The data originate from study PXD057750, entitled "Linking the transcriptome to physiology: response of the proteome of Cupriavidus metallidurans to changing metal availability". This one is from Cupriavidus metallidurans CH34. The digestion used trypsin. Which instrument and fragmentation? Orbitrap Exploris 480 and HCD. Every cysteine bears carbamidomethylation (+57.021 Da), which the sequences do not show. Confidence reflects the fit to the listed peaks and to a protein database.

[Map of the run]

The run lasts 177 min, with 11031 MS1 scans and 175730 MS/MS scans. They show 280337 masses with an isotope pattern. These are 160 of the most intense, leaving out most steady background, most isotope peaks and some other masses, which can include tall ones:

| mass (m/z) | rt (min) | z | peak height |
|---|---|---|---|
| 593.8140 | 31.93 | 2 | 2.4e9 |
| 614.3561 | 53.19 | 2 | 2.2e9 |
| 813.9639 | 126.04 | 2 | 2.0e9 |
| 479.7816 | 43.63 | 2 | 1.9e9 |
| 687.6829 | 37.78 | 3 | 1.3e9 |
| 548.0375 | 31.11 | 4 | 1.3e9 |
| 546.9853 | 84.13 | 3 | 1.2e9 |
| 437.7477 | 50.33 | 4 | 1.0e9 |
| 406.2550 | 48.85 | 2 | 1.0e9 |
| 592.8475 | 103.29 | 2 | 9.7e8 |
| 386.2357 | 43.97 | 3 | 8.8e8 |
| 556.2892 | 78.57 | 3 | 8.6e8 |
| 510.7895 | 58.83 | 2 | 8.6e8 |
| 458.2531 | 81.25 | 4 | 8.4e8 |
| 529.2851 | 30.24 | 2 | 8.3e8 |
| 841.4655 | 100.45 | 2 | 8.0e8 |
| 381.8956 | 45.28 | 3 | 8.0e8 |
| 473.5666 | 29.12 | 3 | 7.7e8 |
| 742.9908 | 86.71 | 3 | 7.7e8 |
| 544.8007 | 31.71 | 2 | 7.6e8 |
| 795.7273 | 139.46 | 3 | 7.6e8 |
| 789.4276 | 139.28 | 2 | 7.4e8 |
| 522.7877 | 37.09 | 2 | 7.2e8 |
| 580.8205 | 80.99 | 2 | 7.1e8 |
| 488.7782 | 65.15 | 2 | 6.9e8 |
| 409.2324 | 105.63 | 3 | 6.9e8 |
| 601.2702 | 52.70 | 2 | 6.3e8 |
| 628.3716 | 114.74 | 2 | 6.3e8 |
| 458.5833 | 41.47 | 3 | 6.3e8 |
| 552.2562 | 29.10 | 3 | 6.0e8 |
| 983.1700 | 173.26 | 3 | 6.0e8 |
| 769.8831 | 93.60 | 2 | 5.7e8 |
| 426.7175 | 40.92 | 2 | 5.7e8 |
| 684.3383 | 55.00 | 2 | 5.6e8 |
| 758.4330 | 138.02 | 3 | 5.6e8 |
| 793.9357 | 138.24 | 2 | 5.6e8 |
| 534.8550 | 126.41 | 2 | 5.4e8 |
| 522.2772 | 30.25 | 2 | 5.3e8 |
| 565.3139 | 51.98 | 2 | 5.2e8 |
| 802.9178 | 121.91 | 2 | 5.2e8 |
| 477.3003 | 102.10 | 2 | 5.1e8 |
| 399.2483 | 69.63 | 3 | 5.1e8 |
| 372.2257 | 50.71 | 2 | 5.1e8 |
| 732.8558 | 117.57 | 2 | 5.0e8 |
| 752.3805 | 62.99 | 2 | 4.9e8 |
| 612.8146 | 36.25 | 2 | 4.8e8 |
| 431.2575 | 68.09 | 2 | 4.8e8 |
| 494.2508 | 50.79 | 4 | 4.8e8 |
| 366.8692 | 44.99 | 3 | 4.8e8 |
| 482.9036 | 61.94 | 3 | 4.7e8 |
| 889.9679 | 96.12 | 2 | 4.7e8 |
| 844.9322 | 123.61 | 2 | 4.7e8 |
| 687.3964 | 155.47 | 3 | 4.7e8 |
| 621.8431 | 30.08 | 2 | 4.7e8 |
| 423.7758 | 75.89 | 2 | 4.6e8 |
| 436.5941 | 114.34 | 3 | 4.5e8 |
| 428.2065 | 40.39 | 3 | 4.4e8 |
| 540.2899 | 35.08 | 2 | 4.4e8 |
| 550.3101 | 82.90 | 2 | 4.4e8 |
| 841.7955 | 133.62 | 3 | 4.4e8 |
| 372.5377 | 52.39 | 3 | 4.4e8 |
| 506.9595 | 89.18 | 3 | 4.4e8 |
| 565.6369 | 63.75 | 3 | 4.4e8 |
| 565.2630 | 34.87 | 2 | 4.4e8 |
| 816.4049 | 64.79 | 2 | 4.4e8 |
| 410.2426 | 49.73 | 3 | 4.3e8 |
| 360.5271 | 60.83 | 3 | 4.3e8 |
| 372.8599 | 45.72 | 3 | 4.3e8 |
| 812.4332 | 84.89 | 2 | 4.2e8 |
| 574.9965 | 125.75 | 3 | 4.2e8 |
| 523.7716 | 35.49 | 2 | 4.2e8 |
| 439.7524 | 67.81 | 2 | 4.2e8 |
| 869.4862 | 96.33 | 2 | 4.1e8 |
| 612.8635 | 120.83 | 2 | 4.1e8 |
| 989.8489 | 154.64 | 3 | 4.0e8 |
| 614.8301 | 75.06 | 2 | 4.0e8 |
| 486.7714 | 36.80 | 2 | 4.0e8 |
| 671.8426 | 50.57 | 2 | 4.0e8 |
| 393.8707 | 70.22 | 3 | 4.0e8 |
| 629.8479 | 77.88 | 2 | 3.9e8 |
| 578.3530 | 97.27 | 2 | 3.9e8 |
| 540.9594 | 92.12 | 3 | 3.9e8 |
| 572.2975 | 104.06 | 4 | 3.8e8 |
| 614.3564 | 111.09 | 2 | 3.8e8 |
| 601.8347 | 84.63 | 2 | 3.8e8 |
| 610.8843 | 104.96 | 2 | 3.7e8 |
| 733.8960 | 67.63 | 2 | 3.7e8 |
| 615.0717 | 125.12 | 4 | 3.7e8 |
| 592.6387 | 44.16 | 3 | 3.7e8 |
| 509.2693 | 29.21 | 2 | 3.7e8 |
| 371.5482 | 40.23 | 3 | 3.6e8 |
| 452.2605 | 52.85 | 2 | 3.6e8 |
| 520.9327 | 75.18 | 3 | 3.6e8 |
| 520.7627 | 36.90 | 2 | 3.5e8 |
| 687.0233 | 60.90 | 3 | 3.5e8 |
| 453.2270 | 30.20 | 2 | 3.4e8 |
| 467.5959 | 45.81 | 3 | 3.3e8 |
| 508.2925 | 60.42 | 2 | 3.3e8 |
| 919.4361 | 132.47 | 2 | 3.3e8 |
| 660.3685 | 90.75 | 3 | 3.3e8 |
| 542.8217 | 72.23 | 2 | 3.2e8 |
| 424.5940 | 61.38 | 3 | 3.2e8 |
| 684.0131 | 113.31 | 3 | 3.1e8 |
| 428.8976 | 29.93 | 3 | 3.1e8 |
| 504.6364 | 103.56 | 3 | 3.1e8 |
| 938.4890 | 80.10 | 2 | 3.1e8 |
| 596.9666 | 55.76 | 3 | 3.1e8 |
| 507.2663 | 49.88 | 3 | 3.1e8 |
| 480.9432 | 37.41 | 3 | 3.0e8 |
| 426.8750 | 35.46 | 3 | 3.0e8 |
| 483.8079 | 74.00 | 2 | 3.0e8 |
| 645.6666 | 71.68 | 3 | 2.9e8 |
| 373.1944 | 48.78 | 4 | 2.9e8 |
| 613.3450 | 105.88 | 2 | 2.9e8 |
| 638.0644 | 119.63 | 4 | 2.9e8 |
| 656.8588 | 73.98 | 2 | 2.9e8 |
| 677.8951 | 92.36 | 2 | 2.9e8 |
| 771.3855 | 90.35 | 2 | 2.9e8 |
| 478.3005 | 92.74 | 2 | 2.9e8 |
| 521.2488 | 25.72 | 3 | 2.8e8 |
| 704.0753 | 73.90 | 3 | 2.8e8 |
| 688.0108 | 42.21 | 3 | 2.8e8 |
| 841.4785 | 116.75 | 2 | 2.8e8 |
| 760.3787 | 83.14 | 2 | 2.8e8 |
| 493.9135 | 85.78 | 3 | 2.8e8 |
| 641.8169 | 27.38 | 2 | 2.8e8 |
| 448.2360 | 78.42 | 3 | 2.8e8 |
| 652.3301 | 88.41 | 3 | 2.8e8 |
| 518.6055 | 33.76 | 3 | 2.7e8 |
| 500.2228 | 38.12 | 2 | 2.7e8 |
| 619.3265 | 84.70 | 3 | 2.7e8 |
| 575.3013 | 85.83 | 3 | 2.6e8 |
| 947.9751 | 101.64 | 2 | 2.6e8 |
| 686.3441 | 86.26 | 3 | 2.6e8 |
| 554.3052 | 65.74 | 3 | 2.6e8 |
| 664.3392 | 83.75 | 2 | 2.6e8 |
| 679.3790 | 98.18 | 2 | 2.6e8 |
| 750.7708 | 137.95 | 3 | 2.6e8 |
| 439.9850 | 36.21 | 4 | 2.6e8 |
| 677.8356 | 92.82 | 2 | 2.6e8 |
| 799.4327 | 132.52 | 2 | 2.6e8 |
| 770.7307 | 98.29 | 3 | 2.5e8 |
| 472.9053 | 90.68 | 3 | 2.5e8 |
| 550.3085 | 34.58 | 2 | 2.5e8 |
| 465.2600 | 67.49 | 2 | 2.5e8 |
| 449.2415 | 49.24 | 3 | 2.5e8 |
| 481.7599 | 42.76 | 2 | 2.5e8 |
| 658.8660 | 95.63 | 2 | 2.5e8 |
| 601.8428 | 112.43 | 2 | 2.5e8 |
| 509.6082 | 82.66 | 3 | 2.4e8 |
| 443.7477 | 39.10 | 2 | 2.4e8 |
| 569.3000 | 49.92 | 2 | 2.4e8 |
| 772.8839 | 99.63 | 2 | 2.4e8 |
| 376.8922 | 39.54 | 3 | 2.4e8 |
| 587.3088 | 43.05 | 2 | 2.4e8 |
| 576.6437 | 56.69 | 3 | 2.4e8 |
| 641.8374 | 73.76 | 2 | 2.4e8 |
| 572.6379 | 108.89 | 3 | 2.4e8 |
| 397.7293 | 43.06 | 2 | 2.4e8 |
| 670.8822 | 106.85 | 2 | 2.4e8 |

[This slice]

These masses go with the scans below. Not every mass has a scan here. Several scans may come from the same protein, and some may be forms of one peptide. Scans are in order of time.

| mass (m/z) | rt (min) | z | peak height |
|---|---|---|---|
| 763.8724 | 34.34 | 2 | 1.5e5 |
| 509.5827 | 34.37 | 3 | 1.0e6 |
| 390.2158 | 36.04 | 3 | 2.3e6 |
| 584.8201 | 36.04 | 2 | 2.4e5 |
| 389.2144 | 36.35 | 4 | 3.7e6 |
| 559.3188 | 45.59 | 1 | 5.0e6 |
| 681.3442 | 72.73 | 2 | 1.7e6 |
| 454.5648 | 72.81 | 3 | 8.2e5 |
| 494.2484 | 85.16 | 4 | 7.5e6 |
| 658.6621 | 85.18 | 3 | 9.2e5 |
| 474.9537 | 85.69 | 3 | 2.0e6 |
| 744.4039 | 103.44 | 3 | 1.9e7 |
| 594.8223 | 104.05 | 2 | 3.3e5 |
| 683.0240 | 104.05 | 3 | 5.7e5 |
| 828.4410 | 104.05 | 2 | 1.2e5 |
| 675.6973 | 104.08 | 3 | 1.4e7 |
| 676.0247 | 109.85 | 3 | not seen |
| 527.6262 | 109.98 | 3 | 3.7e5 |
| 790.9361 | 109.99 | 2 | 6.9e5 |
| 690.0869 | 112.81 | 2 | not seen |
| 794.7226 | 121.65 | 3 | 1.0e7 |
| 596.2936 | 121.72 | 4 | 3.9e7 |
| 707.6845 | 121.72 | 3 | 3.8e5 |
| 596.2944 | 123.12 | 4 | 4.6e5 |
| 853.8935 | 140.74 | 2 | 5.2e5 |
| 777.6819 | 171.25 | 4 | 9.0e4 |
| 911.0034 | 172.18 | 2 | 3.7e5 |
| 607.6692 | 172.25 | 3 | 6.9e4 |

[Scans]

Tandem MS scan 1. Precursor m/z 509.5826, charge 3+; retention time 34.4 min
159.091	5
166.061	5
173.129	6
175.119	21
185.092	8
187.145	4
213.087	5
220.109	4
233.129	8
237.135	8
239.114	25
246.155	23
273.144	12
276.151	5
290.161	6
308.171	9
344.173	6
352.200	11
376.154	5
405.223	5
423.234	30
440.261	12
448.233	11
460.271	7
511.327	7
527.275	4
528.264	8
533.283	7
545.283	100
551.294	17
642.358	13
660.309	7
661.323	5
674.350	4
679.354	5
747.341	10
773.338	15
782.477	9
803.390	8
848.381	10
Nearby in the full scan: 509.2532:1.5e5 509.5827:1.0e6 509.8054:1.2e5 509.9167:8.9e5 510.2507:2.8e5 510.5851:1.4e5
Shortlist: {"HTLAQQTSDPSWR": "99%"}
Peak assignments:
159.091 imm. W
175.119 y1
185.092 internal-PS
213.087 internal-DP
239.114 b2
273.144 y4++
276.151 b5++
344.173 y2-NH3
352.200 b3
405.223 b4-H2O
423.234 b4
448.233 y3
527.275 y4-H2O
528.264 y4-NH3
533.283 b5-H2O
545.283 y4
551.294 b5
660.309 y5
679.354 b6
747.341 y6
848.381 y7

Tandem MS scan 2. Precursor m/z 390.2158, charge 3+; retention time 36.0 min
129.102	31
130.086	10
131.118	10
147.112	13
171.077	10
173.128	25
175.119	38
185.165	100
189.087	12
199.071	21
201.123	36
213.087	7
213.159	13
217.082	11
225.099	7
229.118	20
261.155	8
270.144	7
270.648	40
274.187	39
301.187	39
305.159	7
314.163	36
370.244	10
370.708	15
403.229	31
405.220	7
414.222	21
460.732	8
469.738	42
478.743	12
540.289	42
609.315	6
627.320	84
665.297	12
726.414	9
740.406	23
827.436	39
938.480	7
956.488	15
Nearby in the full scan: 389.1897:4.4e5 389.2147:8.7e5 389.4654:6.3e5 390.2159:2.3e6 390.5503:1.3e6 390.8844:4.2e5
Shortlist: {"LVESLSHEVR": "99%"}
Peak assignments:
173.128 internal-SL-CO
175.119 y1
185.165 a2
189.087 internal-ES-CO
199.071 internal-ES-H2O
201.123 internal-SL
213.159 b2
217.082 internal-ES
225.099 internal-SH
229.118 internal-VE
270.648 y4++
274.187 y2
305.159 y5-H2O++
314.163 y5++
370.708 y6++
403.229 y3
405.220 y7-H2O++
414.222 y7++
469.738 y8-H2O++
478.743 y8++
540.289 y4
609.315 y5-H2O
627.320 y5
740.406 y6
827.436 y7
956.488 y8

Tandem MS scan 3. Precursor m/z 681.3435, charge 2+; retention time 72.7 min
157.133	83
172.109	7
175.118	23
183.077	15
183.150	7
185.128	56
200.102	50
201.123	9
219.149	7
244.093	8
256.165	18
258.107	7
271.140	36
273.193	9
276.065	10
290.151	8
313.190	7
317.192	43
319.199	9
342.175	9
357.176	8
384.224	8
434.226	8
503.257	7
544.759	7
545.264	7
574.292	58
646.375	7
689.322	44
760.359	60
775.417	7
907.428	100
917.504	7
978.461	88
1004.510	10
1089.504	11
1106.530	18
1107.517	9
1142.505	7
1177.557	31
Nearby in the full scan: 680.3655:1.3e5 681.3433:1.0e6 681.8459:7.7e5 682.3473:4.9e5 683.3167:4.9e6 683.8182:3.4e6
Shortlist: {"AIAQAFADAADAAR": "99%"}
Peak assignments:
157.133 a2
172.109 internal-AQ-CO
175.118 y1
185.128 b2
200.102 internal-AQ
256.165 b3
258.107 internal-ADA
271.140 internal-AQA
290.151 internal-AFA
317.192 y3
384.224 b4
503.257 y5
544.759 y11-H2O++
545.264 y11-H2O++ isotope
574.292 y6
689.322 y7
760.359 y8
907.428 y9
978.461 y10
1089.504 y11-NH3
1106.530 y11
1177.557 y12

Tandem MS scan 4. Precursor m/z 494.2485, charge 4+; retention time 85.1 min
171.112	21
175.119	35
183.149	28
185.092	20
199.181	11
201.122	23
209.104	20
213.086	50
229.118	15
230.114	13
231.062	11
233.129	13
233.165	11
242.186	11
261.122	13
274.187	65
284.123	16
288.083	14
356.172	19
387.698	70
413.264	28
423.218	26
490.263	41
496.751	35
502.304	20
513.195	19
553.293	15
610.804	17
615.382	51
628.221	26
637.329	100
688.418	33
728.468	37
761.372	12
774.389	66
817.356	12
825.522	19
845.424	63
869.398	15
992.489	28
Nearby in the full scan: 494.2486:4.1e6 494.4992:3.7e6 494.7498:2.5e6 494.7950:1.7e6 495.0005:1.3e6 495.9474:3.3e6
Shortlist: {"IKPDAGGDDLFAHFSEVR": "99%"}
Peak assignments:
175.119 y1
185.092 internal-PD-CO
201.122 internal-DL-CO
209.104 internal-AH
213.086 internal-PD
229.118 internal-DL
231.062 internal-DD
242.186 b2
274.187 y2
284.123 internal-PDA
288.083 internal-GDD
356.172 internal-FAH
387.698 y6++
423.218 y7++
490.263 y4
496.751 y8++
513.195 internal-PDAGGD
553.293 y9++
610.804 y10++
637.329 y5
774.389 y6
845.424 y7
869.398 b9
992.489 y8

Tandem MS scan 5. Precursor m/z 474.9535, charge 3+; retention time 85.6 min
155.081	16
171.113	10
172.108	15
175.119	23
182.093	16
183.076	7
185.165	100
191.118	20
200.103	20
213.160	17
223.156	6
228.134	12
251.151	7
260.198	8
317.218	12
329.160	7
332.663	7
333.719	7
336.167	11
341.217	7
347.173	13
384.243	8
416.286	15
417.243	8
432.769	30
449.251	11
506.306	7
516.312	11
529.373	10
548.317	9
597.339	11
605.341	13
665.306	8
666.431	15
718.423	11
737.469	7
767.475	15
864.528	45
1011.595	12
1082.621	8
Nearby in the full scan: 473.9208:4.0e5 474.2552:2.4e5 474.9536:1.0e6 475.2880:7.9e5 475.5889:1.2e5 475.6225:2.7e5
Shortlist: {"LVQAFPTHIVGIK": "99%"}
Peak assignments:
171.113 internal-GI
172.108 internal-QA-CO
185.165 a2
200.103 internal-QA
213.160 b2
223.156 internal-HI-CO
228.134 internal-VQ
251.151 internal-HI
260.198 y2
317.218 y3
333.719 y6++
336.167 internal-PTH
341.217 b3
347.173 internal-QAF
384.243 y7++
416.286 y4
432.769 y8++
449.251 internal-PTHI
506.306 y9++
529.373 y5
548.317 internal-PTHIV
597.339 y11-NH3++
605.341 internal-PTHIVG
666.431 y6
767.475 y7
864.528 y8
1011.595 y9
1082.621 y10

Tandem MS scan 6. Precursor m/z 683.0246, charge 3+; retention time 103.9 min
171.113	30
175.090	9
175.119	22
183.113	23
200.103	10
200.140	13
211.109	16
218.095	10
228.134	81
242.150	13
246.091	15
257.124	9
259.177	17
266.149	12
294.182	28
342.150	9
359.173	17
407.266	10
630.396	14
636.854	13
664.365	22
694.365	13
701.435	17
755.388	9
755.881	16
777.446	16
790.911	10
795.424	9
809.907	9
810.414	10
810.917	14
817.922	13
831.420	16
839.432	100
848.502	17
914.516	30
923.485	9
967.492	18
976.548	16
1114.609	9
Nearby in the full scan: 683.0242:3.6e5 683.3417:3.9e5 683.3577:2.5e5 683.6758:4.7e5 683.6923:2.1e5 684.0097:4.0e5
Shortlist: {"IGAQPAPTTPDQFATLIQR, carrying a sodium ion in place of a proton (+21.982 Da) at an undetermined site": "90%"}
Peak assignments:
171.113 b2
175.119 y1
242.150 b3
257.124 internal-GAQ
266.149 internal-PAP
630.396 y5
701.435 y6
755.388 y13++
790.911 y14++
839.432 y15++
848.502 y7
967.492 y18++

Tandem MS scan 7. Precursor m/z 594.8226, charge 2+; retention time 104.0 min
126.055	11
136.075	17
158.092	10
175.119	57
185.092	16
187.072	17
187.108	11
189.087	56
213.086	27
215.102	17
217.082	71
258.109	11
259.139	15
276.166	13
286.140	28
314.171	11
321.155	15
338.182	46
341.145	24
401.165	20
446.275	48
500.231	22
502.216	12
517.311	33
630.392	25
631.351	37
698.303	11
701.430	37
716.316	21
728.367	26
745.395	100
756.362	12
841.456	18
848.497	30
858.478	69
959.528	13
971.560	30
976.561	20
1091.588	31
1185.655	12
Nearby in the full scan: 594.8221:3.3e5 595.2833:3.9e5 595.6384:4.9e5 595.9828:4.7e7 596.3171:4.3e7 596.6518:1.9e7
Against scan 6, the neutral mass is about 858.42 Da lighter. The two peak together, so the shorter may have broken off the longer in the ion source. Recurring here: that scan's y1, y5, y6 and y7.
Shortlist: {"PDQFATLIQR": "99%"}
Peak assignments:
158.092 y1-NH3
175.119 y1
185.092 a2
213.086 b2
341.145 b3
630.392 y5
701.430 y6
756.362 b7-NH3
848.497 y7
959.528 y8-NH3
976.561 y8
1091.588 y9

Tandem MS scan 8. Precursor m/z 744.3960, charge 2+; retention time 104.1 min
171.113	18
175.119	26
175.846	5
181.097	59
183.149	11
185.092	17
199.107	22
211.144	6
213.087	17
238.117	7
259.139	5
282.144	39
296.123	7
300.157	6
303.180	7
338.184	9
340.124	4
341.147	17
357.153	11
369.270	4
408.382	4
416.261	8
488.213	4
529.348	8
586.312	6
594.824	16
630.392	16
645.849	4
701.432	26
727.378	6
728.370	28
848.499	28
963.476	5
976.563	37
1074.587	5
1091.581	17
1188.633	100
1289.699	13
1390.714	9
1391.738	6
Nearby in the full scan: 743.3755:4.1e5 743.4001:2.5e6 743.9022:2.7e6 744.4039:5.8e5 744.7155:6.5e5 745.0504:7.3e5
Against scan 7, the neutral mass is about 299.15 Da heavier. Shared peaks include scan 7's y1, y5, y6, y7, y8 and y9.
Shortlist: {"PTTPDQFATLIQR": "99%"}
Peak assignments:
171.113 a2
175.119 y1
181.097 b2-H2O
185.092 internal-PD-CO
199.107 b2
213.087 internal-PD
282.144 b3-H2O
300.157 b3
303.180 y2
341.147 internal-PDQ
416.261 y3
488.213 internal-PDQF
529.348 y4
586.312 y10-NH3++
594.824 y10++
630.392 y5
701.432 y6
848.499 y7
976.563 y8
1091.581 y9
1188.633 y10
1289.699 y11
1390.714 y12

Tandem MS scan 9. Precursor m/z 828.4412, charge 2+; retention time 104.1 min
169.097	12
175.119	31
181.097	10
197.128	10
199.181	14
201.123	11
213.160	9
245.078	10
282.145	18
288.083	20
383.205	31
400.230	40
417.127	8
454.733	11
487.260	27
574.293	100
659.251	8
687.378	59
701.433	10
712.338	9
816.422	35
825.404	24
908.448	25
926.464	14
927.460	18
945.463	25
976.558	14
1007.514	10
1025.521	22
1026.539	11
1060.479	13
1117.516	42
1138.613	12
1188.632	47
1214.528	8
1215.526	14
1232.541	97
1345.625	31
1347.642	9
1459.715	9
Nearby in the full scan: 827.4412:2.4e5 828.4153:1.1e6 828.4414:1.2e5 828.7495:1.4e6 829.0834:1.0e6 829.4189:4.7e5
Relative to scan 8, the neutral mass is about 168.09 Da heavier. Recurring here: scan 8's y1, y6, y8 and y10.
Shortlist: {"PAPTTPDQFATLIQR": "85%", "something else": "15%"}
Peak assignments:
169.097 b2
175.119 y1
701.433 y6
976.558 y8
1188.632 y10

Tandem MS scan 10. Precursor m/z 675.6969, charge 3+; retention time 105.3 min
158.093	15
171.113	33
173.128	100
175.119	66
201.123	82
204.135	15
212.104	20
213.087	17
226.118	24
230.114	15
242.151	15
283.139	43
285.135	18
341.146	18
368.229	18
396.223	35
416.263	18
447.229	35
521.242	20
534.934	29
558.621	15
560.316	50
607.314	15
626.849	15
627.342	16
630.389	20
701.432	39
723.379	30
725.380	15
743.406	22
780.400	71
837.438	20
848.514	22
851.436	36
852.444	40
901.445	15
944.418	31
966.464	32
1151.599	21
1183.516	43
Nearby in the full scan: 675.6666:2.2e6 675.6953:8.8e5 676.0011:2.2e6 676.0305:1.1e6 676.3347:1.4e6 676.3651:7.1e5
Relative to scan 6, the neutral mass is about 21.98 Da lighter. Recurring here: scan 6's b2, b3, y1, y5 and y6.
Shortlist: {"IGAQPAPTTPDQFATLIQR": "90%"}
Peak assignments:
158.093 y1-NH3
171.113 b2
175.119 y1
242.151 b3
341.146 internal-PDQ
416.263 y3
630.389 y5
701.432 y6
837.438 b9
Probably mixed in: TVFPGGALVGCDAGYLNASR, charge 3, m/z 675.67; its peaks: b2 201.123, y4 447.229, y5 560.316, y6 723.379, b8 743.406, y7 780.400, y8 851.436, y9 966.464, y11 1183.516

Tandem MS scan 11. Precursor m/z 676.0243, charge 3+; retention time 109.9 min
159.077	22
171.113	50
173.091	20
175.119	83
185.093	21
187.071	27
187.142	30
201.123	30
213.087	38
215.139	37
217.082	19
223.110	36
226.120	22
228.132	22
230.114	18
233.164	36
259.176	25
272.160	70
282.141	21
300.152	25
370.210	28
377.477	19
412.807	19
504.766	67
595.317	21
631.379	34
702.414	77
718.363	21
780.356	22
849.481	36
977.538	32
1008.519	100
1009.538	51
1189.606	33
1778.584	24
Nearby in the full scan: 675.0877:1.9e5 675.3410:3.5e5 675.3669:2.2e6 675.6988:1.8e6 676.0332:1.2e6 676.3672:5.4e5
Relative to scan 10, this peptide measures about 0.98 Da heavier. Recurring here: scan 10's b2 and y1. Moved by the same mass: that scan's y5 to 631.379, y6 to 702.414.
Shortlist: {"IGAQPAPTTPDQFATLIQ[Deamidated]R": "85%", "something else": "15%"}
Peak assignments:
171.113 b2
175.119 y1
370.210 b4
595.317 y10++
631.379 y5
702.414 y6
849.481 y7
977.538 y8
1189.606 y10

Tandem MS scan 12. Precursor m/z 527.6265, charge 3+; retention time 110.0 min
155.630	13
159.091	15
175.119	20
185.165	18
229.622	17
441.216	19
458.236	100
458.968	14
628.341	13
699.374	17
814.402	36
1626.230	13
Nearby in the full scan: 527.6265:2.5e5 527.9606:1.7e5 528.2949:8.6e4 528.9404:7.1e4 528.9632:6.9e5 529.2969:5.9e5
Shortlist: {"IALVDAAIDAGIPGER": "90%"}
Peak assignments:
175.119 y1
229.622 y4++
458.236 y4
628.341 y6
699.374 y7
814.402 y8

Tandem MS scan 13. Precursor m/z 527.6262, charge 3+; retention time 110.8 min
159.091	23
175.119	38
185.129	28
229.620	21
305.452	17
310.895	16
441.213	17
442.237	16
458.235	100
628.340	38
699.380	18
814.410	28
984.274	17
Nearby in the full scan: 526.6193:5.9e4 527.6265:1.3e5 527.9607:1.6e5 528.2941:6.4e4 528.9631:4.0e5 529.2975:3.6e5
The same precursor as scan 12. Shared peaks include that scan's y1, y4, y4++, y6, y7 and y8.
Shortlist: {"IALVDAAIDAGIPGER": "90%"}
Peak assignments:
175.119 y1
185.129 b2
229.620 y4++
441.213 y4-NH3
458.235 y4
628.340 y6
699.380 y7
814.410 y8

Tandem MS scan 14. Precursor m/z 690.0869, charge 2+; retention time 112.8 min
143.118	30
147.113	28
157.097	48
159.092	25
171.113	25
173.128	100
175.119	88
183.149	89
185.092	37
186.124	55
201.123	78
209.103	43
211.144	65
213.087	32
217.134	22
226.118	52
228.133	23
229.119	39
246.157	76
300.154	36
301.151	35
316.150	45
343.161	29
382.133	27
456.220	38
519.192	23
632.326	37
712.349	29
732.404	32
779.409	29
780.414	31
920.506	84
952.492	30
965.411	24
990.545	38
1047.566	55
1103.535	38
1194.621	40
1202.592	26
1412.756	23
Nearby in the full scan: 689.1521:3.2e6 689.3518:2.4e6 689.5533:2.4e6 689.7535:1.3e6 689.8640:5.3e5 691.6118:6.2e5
Shortlist: unknown

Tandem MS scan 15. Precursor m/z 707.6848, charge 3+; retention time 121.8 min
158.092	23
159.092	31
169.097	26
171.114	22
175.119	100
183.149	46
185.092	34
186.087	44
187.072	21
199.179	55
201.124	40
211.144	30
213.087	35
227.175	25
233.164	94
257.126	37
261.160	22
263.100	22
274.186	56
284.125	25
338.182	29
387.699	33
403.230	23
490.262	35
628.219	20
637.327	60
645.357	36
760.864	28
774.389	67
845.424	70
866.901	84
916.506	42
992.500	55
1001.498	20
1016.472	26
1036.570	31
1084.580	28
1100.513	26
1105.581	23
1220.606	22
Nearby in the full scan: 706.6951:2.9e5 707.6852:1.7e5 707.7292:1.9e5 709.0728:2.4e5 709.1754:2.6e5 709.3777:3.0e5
Against scan 4, the neutral mass is about 147.07 Da heavier. Shared peaks include that scan's y1, y2, y4, y5, y6, y6++, y7 and y8. Moved by the same mass: that scan's b9 to 1016.472 (b10 here).
Shortlist: {"FIKPDAGGDDLFAHFSEVR": "99%"}
Peak assignments:
158.092 y1-NH3
175.119 y1
185.092 internal-PD-CO
186.087 internal-AGG
187.072 internal-DA
213.087 internal-PD
233.164 a2
261.160 b2
274.186 y2
284.125 internal-PDA
387.699 y6++
403.230 y3
490.262 y4
637.327 y5
760.864 y14++
774.389 y6
845.424 y7
866.901 y16++
992.500 y8
1016.472 b10
1105.581 y9
1220.606 y10

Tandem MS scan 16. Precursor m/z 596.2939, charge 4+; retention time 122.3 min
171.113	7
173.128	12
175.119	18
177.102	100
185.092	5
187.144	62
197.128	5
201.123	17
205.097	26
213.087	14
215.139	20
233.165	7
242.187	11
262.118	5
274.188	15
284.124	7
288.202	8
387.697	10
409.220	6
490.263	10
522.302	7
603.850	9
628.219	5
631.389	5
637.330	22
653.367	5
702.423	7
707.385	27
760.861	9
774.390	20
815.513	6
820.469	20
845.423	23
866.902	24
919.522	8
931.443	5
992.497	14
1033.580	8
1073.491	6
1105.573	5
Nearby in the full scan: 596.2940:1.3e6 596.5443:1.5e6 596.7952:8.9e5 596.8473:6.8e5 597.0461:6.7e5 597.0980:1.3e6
Compared with scan 15, this peptide measures about 261.11 Da heavier. The two peak together, so the shorter may have broken off the longer in the ion source. Shared peaks include that scan's y5, y6, y6++, y7, y8, y9, y14++ and y16++.
Shortlist: {"GFGFIKPDAGGDDLFAHFSEVR": "99%"}
Peak assignments:
175.119 y1
177.102 a2
185.092 internal-PD-CO
205.097 b2
213.087 internal-PD
242.187 internal-IK
262.118 b3
274.188 y2
284.124 internal-PDA
387.697 y6++
490.263 y4
637.330 y5
760.861 y14++
774.390 y6
845.423 y7
866.902 y16++
992.497 y8
1105.573 y9

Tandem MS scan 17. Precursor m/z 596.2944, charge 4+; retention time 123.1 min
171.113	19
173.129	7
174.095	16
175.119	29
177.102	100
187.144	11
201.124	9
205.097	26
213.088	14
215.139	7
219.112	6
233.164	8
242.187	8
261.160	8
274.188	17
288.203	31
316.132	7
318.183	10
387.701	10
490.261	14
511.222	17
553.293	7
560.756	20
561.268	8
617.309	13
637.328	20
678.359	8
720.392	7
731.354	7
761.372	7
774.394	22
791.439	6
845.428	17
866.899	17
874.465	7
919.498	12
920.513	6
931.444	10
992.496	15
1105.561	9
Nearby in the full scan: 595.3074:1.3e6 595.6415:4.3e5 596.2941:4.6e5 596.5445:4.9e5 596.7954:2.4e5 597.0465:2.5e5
The same precursor as scan 16. Shared peaks include scan 16's y2, y4, y5, y6, y6++, y7, y8 and y16++.
Shortlist: {"GFGFIKPDAGGDDLFAHFSEVR": "90%"}
Peak assignments:
175.119 y1
177.102 a2
205.097 b2
213.088 internal-PD
219.112 internal-FA
233.164 internal-FI-CO
242.187 internal-IK
261.160 internal-FI
274.188 y2
318.183 internal-GFI
387.701 y6++
490.261 y4
553.293 y9++
637.328 y5
774.394 y6
845.428 y7
866.899 y16++
992.496 y8

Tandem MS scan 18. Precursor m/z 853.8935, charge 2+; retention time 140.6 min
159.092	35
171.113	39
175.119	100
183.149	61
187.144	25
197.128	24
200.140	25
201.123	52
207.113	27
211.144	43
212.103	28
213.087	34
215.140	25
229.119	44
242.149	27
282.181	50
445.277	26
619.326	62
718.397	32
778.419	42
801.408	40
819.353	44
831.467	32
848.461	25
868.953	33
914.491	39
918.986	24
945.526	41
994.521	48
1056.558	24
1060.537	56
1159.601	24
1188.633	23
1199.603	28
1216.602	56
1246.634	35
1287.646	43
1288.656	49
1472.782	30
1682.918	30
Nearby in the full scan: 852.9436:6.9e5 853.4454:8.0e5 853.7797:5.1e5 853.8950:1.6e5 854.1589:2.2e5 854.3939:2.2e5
Shortlist: {"DSSGNWDNLVAMLER": "99%"}
Peak assignments:
159.092 imm. W
175.119 y1
619.326 y5
718.397 y6
831.467 y7
945.526 y8
1060.537 y9
1246.634 y10

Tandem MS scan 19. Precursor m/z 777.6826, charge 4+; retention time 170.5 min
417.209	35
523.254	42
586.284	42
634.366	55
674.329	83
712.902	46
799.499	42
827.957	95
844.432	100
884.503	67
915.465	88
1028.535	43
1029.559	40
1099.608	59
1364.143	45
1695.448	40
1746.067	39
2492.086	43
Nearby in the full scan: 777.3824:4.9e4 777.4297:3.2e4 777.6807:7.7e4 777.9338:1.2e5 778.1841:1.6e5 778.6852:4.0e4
Shortlist: {"HVRPPLVPLAADASTELLQALAGIPAMEAR": "90%"}
Peak assignments:
674.329 y6
712.902 b14++
799.499 b7
827.957 b16++
844.432 y8
884.503 b17++
915.465 y9
1099.608 y11

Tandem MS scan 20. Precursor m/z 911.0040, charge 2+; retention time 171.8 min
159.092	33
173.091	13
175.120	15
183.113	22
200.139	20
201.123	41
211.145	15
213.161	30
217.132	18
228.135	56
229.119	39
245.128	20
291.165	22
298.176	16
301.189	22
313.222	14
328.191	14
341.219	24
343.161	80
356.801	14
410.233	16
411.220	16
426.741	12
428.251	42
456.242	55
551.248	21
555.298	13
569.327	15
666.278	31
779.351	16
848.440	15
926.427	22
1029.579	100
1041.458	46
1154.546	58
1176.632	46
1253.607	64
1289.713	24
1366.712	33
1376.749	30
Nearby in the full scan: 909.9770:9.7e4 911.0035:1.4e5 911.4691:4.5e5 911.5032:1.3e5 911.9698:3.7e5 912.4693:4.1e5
Shortlist: {"FPSLSIFPASELLMLR": "85%", "something else": "15%"}
Peak assignments:
175.120 y1
217.132 a2
245.128 b2
298.176 internal-PSL
1029.579 y9
1176.632 y10
1289.713 y11
1376.749 y12
Probably mixed in: DLGGLIVIDFIDMESGK, charge 2, m/z 911.47; its peaks: b2 229.119, y3 291.165, b4 343.161, b5 456.242, y5 551.248, b6 569.327, y6 666.278, y7 779.351, y8 926.427, y11 1253.607

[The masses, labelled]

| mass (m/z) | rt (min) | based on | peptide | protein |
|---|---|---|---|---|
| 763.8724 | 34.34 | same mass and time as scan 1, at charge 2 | HTLAQQTSDPSWR | Dihydrodipicolinate synthetase (Q1LCR5) |
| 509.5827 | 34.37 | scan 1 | HTLAQQTSDPSWR | Dihydrodipicolinate synthetase (Q1LCR5) |
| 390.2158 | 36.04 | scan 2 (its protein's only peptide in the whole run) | LVESLSHEVR | Short-chain dehydrogenase/reductase SDR (Q1LDV1) (rests on one peptide) |
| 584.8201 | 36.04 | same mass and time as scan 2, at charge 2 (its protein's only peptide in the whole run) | LVESLSHEVR | Short-chain dehydrogenase/reductase SDR (Q1LDV1) (rests on one peptide) |
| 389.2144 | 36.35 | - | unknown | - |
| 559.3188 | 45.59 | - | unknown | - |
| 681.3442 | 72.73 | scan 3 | AIAQAFADAADAAR | Dihydrodipicolinate synthetase (Q1LCR5) |
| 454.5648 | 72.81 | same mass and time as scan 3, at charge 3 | AIAQAFADAADAAR | Dihydrodipicolinate synthetase (Q1LCR5) |
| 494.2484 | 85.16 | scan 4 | IKPDAGGDDLFAHFSEVR | cspA |
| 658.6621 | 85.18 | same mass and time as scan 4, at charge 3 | IKPDAGGDDLFAHFSEVR | cspA |
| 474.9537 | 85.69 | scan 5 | LVQAFPTHIVGIK | Dihydrodipicolinate synthetase (Q1LCR5) |
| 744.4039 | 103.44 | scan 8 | PTTPDQFATLIQR | bug |
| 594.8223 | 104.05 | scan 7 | PDQFATLIQR | bug |
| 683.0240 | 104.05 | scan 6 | IGAQPAPTTPDQFATLIQR, carrying a sodium ion in place of a proton (+21.982 Da) at an undetermined site | bug |
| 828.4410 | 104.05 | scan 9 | PAPTTPDQFATLIQR | bug |
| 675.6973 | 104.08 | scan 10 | IGAQPAPTTPDQFATLIQR | bug |
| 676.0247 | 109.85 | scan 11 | IGAQPAPTTPDQFATLIQ[Deamidated]R | bug |
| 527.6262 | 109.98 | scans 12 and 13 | IALVDAAIDAGIPGER | Dihydrodipicolinate synthetase (Q1LCR5) |
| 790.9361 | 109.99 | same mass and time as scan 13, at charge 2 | IALVDAAIDAGIPGER | Dihydrodipicolinate synthetase (Q1LCR5) |
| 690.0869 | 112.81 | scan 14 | unknown | - |
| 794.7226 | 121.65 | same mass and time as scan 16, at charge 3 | GFGFIKPDAGGDDLFAHFSEVR | cspA |
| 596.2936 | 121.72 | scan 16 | GFGFIKPDAGGDDLFAHFSEVR | cspA |
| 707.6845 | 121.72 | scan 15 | FIKPDAGGDDLFAHFSEVR | cspA |
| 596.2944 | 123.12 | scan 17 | GFGFIKPDAGGDDLFAHFSEVR | cspA |
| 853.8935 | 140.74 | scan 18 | DSSGNWDNLVAMLER | Dihydrodipicolinate synthetase (Q1LCR5) |
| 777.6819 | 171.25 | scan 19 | HVRPPLVPLAADASTELLQALAGIPAMEAR | Dihydrodipicolinate synthetase (Q1LCR5) |
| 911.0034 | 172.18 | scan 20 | FPSLSIFPASELLMLR | Dihydrodipicolinate synthetase (Q1LCR5) |
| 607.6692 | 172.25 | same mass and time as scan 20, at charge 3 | FPSLSIFPASELLMLR | Dihydrodipicolinate synthetase (Q1LCR5) |

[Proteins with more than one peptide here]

- Scans 1, 3, 5, 12, 13, 18, 19 and 20: 7 peptides of Dihydrodipicolinate synthetase (Rmet_5202, Q1LCR5). These scans cover residues 60-75, 158-201, 221-234 and 257-299 of its 300 residues.
- Scans 4, 15, 16 and 17: 3 peptides of Cold shock-like protein CspA (cspA, Q1LB01). These scans cover residues 14-35 of its 67 residues.
- Scans 6, 7, 8, 9, 10 and 11: 4 peptides of Extra-cytoplasmic Solute Receptor (bug, Q1LQ62). These scans cover residues 300-318 of its 335 residues.